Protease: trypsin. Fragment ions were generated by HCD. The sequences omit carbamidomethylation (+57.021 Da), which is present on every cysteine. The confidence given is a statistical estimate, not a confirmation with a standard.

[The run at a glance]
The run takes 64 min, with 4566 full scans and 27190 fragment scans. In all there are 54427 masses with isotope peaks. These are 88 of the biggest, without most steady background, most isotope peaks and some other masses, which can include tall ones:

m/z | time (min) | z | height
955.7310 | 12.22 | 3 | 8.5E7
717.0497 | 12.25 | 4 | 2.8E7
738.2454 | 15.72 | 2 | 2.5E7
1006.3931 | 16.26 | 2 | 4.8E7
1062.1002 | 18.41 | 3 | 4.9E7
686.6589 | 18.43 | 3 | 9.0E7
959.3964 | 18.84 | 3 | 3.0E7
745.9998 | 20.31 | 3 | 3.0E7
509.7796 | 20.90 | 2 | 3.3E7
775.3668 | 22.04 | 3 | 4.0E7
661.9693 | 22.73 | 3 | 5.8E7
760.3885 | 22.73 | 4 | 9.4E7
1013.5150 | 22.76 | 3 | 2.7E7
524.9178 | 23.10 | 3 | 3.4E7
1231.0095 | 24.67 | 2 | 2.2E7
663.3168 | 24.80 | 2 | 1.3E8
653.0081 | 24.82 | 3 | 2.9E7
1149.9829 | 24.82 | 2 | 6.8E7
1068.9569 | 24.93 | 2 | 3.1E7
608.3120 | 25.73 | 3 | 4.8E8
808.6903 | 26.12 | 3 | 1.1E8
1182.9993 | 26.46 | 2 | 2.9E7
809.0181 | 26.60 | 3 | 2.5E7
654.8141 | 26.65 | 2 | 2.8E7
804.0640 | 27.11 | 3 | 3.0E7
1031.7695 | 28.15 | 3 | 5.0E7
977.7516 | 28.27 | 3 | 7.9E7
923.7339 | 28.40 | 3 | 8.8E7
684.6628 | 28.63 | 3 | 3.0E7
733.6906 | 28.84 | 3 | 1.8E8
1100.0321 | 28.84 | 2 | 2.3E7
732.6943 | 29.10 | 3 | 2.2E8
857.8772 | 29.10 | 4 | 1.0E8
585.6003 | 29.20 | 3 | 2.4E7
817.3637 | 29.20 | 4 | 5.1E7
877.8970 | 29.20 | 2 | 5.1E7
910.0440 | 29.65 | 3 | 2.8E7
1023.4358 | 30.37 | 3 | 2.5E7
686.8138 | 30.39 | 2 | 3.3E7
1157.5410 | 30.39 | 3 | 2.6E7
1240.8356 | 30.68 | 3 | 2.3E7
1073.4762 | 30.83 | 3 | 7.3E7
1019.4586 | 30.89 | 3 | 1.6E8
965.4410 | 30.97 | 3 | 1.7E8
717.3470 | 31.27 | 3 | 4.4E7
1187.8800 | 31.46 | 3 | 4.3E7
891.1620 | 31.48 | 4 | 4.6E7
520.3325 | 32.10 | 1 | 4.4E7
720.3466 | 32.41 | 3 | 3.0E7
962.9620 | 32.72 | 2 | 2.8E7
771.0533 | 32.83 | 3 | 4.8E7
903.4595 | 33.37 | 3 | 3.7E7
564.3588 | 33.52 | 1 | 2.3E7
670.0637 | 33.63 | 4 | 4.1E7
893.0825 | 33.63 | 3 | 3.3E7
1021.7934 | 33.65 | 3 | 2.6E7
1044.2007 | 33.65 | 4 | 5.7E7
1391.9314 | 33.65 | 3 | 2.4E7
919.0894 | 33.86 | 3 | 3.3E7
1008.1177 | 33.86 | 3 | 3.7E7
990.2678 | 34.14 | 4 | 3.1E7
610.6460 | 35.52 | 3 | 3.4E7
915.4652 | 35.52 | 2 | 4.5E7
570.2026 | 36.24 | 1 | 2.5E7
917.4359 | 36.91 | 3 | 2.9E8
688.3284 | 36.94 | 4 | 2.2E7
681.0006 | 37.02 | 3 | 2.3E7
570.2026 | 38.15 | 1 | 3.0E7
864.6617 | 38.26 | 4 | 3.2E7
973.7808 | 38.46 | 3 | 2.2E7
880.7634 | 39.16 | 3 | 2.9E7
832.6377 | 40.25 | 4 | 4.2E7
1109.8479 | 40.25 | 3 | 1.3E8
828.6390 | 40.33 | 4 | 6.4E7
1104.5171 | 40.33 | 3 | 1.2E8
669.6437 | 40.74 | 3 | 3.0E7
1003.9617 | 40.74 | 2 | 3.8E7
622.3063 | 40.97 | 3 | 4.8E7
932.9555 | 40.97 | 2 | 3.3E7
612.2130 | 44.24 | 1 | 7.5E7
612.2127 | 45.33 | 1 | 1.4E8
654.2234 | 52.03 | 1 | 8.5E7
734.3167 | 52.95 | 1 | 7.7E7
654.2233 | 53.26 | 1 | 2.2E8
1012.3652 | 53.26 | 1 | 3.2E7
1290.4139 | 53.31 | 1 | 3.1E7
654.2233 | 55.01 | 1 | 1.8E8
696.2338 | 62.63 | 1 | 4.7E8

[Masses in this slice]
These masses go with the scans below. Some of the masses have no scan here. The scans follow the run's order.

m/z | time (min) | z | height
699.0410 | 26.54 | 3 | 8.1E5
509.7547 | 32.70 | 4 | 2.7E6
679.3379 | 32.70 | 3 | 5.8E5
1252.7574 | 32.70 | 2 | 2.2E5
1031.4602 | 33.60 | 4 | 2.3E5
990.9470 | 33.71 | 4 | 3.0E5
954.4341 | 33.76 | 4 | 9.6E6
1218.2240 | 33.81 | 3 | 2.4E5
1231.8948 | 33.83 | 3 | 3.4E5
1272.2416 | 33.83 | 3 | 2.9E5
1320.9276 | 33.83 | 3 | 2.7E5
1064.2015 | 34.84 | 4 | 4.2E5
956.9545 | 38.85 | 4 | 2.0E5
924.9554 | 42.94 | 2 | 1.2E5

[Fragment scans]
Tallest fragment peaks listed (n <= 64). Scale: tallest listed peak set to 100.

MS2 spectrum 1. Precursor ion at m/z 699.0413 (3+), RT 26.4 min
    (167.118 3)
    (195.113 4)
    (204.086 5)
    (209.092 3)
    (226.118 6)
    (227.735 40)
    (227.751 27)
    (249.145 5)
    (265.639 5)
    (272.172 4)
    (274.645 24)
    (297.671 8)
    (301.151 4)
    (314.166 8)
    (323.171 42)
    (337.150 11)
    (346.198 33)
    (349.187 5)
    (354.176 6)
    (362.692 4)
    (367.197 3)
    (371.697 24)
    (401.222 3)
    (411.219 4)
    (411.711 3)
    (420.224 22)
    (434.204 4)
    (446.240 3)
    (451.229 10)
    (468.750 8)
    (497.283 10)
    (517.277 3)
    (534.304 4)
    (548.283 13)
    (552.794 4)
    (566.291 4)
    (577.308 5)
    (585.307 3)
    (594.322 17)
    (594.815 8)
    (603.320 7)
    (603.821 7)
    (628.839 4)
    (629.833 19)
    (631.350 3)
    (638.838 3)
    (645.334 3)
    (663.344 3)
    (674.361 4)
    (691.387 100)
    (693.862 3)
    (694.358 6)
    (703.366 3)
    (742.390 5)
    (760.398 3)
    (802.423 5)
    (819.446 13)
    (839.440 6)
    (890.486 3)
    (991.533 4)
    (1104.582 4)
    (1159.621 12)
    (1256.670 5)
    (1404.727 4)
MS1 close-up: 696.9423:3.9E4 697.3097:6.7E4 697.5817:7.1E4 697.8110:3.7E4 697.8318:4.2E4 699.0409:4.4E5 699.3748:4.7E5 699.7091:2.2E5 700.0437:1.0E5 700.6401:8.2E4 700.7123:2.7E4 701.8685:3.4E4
Assignment: QPQPPPPPPPATAQPPPGAPR
Conf.: 75%
Competing matches: PQQPPPPPPPATAQPPPGAPR - 25%
These differ by one swap of neighbours.
Fragment matches (first sequence): [(167.118, "internal PP-CO"), (195.113, "internal PP"), (209.092, "b2-NH3"), (226.118, "b2"), (249.145, "y5++"), (272.172, "y2"), (297.671, "y6++"), (301.151, "internal TAQ"), (323.171, "internal PQP"), (337.150, "b3-NH3"), (346.198, "y7++"), (349.187, "internal PPPG"), (354.176, "b3"), (367.197, "internal PPAT"), (420.224, "internal PQPP"), (434.204, "b4-NH3"), (451.229, "b4"), (497.283, "y5"), (517.277, "internal PQPPP"), (548.283, "b5"), (566.291, "internal PPATAQ"), (577.308, "y6-NH3"), (628.839, "y13++"), (645.334, "b6"), (674.361, "y7-NH3"), (691.387, "y7"), (742.390, "b7"), (802.423, "y8-NH3"), (819.446, "y8"), (839.440, "b8"), (890.486, "y9"), (991.533, "y10"), (1104.582, "b11"), (1159.621, "y12"), (1256.670, "y13"), (1404.727, "b14")]

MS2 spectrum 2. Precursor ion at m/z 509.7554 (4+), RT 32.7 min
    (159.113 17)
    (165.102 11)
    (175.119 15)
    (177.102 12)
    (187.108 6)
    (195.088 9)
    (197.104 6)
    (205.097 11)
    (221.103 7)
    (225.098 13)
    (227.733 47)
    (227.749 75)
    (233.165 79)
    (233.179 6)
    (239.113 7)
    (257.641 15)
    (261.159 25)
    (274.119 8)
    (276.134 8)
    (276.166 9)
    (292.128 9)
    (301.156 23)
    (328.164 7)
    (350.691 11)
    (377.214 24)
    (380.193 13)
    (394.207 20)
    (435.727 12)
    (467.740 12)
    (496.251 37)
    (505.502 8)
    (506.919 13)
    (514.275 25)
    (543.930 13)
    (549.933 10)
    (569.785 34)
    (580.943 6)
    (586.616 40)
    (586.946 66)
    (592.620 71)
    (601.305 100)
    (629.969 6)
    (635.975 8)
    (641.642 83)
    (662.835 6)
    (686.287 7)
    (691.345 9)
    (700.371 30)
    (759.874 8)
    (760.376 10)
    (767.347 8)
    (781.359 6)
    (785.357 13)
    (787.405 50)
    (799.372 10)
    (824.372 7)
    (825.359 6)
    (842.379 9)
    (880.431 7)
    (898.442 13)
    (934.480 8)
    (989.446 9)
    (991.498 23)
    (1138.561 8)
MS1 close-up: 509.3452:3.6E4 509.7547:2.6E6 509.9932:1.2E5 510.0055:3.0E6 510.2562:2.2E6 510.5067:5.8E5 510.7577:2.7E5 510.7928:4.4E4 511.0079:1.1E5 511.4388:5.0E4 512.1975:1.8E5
Assignment: LFQEHGSVFGFSVSHTTR
Conf.: 99%
Fragment matches: [(159.113, "internal SV-CO"), (175.119, "y1"), (177.102, "internal FG-CO"), (187.108, "internal SV"), (195.088, "internal HG"), (197.104, "internal SH-CO"), (205.097, "internal FG"), (221.103, "internal HT-H2O"), (225.098, "internal SH"), (233.165, "a2"), (239.113, "internal HT"), (257.641, "y4++"), (261.159, "b2"), (274.119, "internal GFS-H2O"), (276.134, "internal FQ"), (276.166, "y2"), (292.128, "internal GFS"), (301.156, "y5++"), (328.164, "b5++"), (350.691, "y6++"), (377.214, "y3"), (380.193, "y10+++"), (394.207, "y7++"), (467.740, "y8++"), (496.251, "y9++"), (505.502, "parent-NH3++++"), (506.919, "y14+++"), (514.275, "y4"), (549.933, "y15+++"), (569.785, "y10++"), (592.620, "y16+++"), (601.305, "y5"), (641.642, "y17+++"), (662.835, "y12++"), (691.345, "y13++"), (700.371, "y6"), (759.874, "y14++"), (760.376, "y14++ iso1"), (781.359, "b7-H2O"), (787.405, "y7"), (799.372, "b7"), (880.431, "b8-H2O"), (898.442, "b8"), (934.480, "y8"), (991.498, "y9"), (1138.561, "y10")]

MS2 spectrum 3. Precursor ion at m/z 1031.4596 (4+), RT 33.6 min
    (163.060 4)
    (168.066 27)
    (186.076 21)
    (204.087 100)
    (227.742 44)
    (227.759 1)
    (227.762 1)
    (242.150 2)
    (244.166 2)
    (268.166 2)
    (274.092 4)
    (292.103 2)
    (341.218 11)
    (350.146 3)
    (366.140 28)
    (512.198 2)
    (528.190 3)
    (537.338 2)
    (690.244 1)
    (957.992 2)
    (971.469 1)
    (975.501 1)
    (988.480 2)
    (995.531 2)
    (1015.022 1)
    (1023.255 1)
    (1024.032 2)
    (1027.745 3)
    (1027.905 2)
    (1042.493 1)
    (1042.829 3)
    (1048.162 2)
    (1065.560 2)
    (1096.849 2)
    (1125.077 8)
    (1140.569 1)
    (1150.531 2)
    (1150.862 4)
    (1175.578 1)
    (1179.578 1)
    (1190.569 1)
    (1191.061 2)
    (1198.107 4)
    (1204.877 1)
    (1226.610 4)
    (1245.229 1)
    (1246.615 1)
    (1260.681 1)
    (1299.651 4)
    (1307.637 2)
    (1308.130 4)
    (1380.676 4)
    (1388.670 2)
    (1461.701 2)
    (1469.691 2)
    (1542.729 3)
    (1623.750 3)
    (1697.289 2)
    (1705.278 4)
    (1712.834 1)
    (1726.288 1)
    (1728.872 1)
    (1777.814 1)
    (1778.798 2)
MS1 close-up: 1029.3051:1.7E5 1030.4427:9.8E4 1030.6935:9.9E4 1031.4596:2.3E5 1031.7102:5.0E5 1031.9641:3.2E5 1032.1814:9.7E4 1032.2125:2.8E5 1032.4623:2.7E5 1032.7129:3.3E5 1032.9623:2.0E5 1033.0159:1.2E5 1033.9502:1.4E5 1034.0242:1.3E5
Assignment: VSVVNSTLAEAHWDPVPPK plus an N-glycan near 2077 Da; its composition is open
Conf.: 90%
Fragment matches: [(168.066, "HexNAc-2H2O"), (186.076, "HexNAc-H2O"), (204.087, "HexNAc"), (244.166, "y2"), (268.166, "b3-H2O"), (341.218, "y3"), (366.140, "HexHexNAc"), (512.198, "HexHexNAcFuc"), (528.190, "Hex2HexNAc"), (537.338, "y5"), (975.501, "y8"), (1125.077, "Y1++"), (1175.578, "y10"), (1198.107, "Y1+Fuc++"), (1226.610, "Y2++"), (1246.615, "y11"), (1299.651, "Y2+Fuc++"), (1307.637, "Y3++"), (1308.130, "Y3++ iso1"), (1388.670, "Y4++"), (1469.691, "Y5++")]

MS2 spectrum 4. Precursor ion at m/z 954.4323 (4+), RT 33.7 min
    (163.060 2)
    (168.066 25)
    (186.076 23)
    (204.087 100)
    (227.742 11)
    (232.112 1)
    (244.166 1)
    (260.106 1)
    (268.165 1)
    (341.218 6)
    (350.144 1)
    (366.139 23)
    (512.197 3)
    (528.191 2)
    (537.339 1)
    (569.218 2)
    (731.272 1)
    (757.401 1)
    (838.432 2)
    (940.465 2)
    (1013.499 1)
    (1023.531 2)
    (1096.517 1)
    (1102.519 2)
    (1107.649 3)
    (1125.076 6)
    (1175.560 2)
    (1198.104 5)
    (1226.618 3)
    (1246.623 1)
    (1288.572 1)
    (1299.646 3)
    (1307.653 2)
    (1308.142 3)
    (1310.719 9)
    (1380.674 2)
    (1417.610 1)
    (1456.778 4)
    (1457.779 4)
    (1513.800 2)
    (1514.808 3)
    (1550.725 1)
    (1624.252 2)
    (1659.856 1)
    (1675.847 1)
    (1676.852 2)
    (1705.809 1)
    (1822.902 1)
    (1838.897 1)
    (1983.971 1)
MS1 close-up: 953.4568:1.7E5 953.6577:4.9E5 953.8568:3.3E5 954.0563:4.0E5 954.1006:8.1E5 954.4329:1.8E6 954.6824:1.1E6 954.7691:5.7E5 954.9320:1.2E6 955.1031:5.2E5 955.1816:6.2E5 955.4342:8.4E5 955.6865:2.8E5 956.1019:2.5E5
Assignment: VSVVN[Glycan:HexNAc4Hex5Fuc1]STLAEAHWDPVPPK
Conf.: 90%
Fragment matches: [(168.066, "HexNAc-2H2O"), (186.076, "HexNAc-H2O"), (204.087, "HexNAc"), (244.166, "y2"), (268.165, "b3-H2O"), (341.218, "y3"), (366.139, "HexHexNAc"), (512.197, "HexHexNAcFuc"), (528.191, "Hex2HexNAc"), (537.339, "y5"), (1023.531, "Y0++"), (1125.076, "Y1++"), (1198.104, "Y1+Fuc++"), (1226.618, "Y2++"), (1246.623, "y11"), (1299.646, "Y2+Fuc++")]

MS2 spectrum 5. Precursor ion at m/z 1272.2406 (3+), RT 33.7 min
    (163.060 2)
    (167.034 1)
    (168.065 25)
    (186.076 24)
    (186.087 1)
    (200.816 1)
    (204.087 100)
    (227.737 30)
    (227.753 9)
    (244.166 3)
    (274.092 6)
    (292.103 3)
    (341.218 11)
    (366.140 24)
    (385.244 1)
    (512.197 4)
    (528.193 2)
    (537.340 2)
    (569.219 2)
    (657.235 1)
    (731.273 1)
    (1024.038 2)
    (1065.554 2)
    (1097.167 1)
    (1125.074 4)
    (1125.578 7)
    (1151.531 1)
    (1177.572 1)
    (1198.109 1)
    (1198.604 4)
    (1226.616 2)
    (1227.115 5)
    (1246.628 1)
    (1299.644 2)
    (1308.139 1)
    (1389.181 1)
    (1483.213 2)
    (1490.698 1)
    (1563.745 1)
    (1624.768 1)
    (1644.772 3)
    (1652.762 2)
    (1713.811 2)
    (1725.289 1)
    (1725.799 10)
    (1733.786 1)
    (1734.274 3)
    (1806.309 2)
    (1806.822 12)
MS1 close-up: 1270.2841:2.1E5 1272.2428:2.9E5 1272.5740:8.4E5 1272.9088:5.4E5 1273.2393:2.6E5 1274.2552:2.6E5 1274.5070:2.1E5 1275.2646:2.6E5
Assignment: VSVVNSTLAEAHWDPVPPK carrying about 1769 Da of N-glycan of unsettled composition
Conf.: 90%
Fragment matches: [(168.065, "HexNAc-2H2O"), (186.076, "HexNAc-H2O"), (204.087, "HexNAc"), (244.166, "y2"), (341.218, "y3"), (366.140, "HexHexNAc"), (385.244, "b4"), (512.197, "HexHexNAcFuc"), (528.193, "Hex2HexNAc"), (537.340, "y5"), (1125.074, "Y1++"), (1125.578, "Y1++ iso1"), (1198.109, "Y1+Fuc++"), (1198.604, "Y1+Fuc++ iso1"), (1226.616, "Y2++"), (1227.115, "Y2++ iso1"), (1246.628, "y11"), (1299.644, "Y2+Fuc++")]

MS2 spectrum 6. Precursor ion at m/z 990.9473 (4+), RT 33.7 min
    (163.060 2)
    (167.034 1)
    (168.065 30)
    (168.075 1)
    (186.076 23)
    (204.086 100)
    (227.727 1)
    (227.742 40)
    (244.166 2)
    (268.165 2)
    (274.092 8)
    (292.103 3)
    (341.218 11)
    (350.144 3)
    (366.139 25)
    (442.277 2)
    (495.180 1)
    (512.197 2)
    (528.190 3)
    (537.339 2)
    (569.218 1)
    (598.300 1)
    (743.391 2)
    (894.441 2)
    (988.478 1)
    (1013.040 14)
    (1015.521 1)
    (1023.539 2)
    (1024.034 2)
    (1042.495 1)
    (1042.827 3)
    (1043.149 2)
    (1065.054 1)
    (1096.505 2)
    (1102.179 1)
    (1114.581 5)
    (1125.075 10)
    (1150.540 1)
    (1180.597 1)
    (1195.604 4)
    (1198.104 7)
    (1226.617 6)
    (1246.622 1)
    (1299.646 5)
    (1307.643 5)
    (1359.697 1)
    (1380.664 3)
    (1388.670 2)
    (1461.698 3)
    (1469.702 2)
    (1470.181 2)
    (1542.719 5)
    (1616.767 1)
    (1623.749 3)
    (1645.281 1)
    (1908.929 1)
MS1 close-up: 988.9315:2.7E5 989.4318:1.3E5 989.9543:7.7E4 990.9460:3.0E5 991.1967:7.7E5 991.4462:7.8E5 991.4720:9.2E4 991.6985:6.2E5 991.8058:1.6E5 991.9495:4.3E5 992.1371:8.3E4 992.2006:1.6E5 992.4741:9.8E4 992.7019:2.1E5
Assignment: VSVVNSTLAEAHWDPVPPK with an N-glycan of about 1915 Da, composition not settled
Conf.: 90%
Fragment matches: [(168.065, "HexNAc-2H2O"), (186.076, "HexNAc-H2O"), (204.086, "HexNAc"), (244.166, "y2"), (268.165, "b3-H2O"), (341.218, "y3"), (366.139, "HexHexNAc"), (512.197, "HexHexNAcFuc"), (528.190, "Hex2HexNAc"), (537.339, "y5"), (1023.539, "Y0++"), (1024.034, "Y0++ iso1"), (1125.075, "Y1++"), (1198.104, "Y1+Fuc++"), (1226.617, "Y2++"), (1246.622, "y11"), (1299.646, "Y2+Fuc++"), (1307.643, "Y3++"), (1359.697, "y12"), (1388.670, "Y4++"), (1469.702, "Y5++")]

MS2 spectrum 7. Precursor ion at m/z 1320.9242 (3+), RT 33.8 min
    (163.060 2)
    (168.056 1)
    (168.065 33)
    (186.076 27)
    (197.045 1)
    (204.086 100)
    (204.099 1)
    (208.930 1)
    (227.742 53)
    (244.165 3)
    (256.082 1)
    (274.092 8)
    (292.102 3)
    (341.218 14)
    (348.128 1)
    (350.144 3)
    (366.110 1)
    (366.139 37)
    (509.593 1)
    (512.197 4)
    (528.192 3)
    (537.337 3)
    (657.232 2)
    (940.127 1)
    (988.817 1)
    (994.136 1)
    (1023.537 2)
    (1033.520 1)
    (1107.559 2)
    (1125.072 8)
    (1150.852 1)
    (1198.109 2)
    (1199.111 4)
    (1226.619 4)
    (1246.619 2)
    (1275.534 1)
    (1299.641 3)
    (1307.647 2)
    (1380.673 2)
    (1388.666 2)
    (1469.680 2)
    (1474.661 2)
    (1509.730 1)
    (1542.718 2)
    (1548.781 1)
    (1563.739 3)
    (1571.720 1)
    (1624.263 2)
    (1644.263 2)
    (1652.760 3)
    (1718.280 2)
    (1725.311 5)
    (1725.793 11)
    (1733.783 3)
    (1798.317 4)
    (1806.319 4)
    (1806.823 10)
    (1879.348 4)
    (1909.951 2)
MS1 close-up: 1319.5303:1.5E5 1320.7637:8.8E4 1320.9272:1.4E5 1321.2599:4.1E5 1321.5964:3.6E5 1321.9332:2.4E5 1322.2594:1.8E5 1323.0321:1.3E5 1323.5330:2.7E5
Assignment: VSVVNSTLAEAHWDPVPPK, glycosylated (about 1915 Da of glycan, composition uncertain)
Conf.: 90%
Fragment matches: [(168.065, "HexNAc-2H2O"), (186.076, "HexNAc-H2O"), (204.086, "HexNAc"), (244.165, "y2"), (341.218, "y3"), (366.139, "HexHexNAc"), (512.197, "HexHexNAcFuc"), (528.192, "Hex2HexNAc"), (537.337, "y5"), (1023.537, "Y0++"), (1125.072, "Y1++"), (1198.109, "Y1+Fuc++"), (1226.619, "Y2++"), (1246.619, "y11"), (1299.641, "Y2+Fuc++"), (1307.647, "Y3++"), (1388.666, "Y4++"), (1469.680, "Y5++"), (1509.730, "b14")]

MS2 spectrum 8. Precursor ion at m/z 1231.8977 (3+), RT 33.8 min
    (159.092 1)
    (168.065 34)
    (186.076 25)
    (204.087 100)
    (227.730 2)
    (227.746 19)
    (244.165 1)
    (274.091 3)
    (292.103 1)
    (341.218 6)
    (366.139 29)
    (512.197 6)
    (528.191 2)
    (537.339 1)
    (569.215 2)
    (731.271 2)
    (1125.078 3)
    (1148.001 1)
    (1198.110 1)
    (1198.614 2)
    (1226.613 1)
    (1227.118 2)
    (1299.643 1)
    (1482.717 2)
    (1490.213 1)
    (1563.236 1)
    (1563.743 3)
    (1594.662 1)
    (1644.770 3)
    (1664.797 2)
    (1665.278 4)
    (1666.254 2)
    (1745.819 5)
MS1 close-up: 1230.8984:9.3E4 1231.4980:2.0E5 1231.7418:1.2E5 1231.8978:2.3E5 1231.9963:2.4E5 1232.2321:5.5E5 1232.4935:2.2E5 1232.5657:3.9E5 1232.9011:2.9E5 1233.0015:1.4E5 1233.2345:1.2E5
Assignment: no reliable match

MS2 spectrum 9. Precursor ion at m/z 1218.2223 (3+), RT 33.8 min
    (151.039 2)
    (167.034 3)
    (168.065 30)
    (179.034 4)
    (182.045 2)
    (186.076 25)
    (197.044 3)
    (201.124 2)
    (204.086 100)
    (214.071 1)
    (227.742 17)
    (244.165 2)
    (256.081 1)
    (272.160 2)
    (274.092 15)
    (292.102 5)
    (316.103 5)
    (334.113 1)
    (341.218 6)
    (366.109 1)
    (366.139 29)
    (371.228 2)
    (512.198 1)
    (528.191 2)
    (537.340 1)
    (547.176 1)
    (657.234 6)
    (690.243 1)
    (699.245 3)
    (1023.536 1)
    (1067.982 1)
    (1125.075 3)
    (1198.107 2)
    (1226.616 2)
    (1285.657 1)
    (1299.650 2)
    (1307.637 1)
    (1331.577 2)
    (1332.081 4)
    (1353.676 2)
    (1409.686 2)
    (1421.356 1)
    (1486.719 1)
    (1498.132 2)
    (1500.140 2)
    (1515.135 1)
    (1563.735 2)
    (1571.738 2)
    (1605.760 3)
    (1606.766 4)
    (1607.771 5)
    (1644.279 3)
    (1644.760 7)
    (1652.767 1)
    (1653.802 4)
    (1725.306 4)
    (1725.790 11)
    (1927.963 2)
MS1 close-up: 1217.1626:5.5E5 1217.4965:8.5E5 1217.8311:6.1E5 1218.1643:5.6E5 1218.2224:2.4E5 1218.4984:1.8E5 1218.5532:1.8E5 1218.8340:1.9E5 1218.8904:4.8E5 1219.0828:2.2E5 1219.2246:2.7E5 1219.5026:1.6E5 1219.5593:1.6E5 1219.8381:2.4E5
Assignment: VSVVNSTLAEAHWDPVPPK with an N-glycan of about 1607 Da, composition not settled
Conf.: 90%
Fragment matches: [(168.065, "HexNAc-2H2O"), (186.076, "HexNAc-H2O"), (204.086, "HexNAc"), (244.165, "y2"), (341.218, "y3"), (366.139, "HexHexNAc"), (512.198, "HexHexNAcFuc"), (528.191, "Hex2HexNAc"), (537.340, "y5"), (1023.536, "Y0++"), (1125.075, "Y1++"), (1198.107, "Y1+Fuc++"), (1226.616, "Y2++"), (1299.650, "Y2+Fuc++"), (1307.637, "Y3++"), (1606.766, "b15"), (1607.771, "b15 iso1")]

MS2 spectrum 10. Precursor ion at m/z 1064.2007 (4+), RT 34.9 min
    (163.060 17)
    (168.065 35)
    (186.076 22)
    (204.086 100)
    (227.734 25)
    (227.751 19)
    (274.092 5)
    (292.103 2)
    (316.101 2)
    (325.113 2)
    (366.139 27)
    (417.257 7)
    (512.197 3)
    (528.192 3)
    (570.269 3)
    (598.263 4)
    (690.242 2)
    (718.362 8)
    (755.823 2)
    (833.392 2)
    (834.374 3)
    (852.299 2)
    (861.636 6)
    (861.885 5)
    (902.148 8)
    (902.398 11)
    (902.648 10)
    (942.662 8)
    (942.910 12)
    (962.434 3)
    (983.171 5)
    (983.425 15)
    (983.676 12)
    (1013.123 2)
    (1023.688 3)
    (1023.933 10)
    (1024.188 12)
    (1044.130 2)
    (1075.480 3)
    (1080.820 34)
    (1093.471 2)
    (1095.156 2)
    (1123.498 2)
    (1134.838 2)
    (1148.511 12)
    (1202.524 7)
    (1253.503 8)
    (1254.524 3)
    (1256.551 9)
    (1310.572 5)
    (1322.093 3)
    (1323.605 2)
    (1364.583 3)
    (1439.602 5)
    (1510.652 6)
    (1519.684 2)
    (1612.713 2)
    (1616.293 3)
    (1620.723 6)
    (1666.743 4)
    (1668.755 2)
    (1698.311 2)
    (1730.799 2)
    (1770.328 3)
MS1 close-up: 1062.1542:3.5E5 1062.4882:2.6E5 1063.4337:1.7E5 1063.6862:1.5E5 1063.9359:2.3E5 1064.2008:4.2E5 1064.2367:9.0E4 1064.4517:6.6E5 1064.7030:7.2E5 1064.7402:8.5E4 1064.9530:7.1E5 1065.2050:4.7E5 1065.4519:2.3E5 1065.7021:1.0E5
Assignment: IM[Oxidation]ESHPNGTFSAVGVASVCMEDWDNRK with an N-glycan of about 1200 Da, composition not settled
Conf.: 90%
Fragment matches: [(168.065, "HexNAc-2H2O"), (186.076, "HexNAc-H2O"), (204.086, "HexNAc"), (366.139, "HexHexNAc"), (417.257, "y3"), (512.197, "HexHexNAcFuc"), (528.192, "Hex2HexNAc"), (718.362, "y5"), (755.823, "y12++"), (833.392, "y6"), (902.148, "Y2+Fuc++++"), (902.398, "Y2+Fuc++++ iso1"), (902.648, "Y2+Fuc++++ iso2"), (962.434, "y7"), (983.425, "b9"), (1093.471, "y8"), (1134.838, "Y1+Fuc+++"), (1202.524, "Y2+Fuc+++"), (1253.503, "y9"), (1323.605, "y24-H2O++"), (1439.602, "y11"), (1510.652, "y12"), (1666.743, "y14")]

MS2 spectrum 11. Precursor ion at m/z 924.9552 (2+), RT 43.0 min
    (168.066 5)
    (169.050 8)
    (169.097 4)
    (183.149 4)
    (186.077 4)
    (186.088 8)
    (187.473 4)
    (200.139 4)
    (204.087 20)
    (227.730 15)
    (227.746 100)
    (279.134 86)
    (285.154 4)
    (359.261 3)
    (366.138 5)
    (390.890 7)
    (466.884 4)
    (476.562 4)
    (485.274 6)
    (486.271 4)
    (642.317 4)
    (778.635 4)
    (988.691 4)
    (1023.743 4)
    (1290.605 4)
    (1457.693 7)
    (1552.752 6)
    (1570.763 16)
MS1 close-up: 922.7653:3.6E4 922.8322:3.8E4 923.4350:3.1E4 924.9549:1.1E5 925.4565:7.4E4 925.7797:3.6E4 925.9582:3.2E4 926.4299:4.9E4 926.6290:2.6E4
Assignment: GQVLSVCVEEENIIPY
Conf.: 90%
Fragment matches: [(186.088, "b2"), (279.134, "y2"), (285.154, "b3"), (485.274, "b5"), (1457.693, "b13"), (1552.752, "b14-H2O"), (1570.763, "b14")]

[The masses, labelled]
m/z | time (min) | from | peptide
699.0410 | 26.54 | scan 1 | QPQPPPPPPPATAQPPPGAPR (uncertain)
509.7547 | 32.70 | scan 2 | LFQEHGSVFGFSVSHTTR
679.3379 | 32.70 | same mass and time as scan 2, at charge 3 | LFQEHGSVFGFSVSHTTR
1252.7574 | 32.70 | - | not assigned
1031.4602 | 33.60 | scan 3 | VSVVNSTLAEAHWDPVPPK carrying about 2077 Da of N-glycan of unsettled composition
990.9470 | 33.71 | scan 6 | VSVVNSTLAEAHWDPVPPK carrying about 1915 Da of N-glycan of unsettled composition
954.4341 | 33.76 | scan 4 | VSVVN[Glycan:HexNAc4Hex5Fuc1]STLAEAHWDPVPPK
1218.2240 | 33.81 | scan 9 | VSVVNSTLAEAHWDPVPPK carrying about 1607 Da of N-glycan of unsettled composition
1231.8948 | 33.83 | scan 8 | not assigned
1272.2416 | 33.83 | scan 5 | VSVVNSTLAEAHWDPVPPK carrying about 1769 Da of N-glycan of unsettled composition
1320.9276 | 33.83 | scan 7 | VSVVNSTLAEAHWDPVPPK plus an N-glycan near 1915 Da; its composition is open
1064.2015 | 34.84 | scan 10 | IM[Oxidation]ESHPNGTFSAVGVASVCMEDWDNRK plus an N-glycan near 1200 Da; its composition is open
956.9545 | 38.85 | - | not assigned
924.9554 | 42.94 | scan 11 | GQVLSVCVEEENIIPY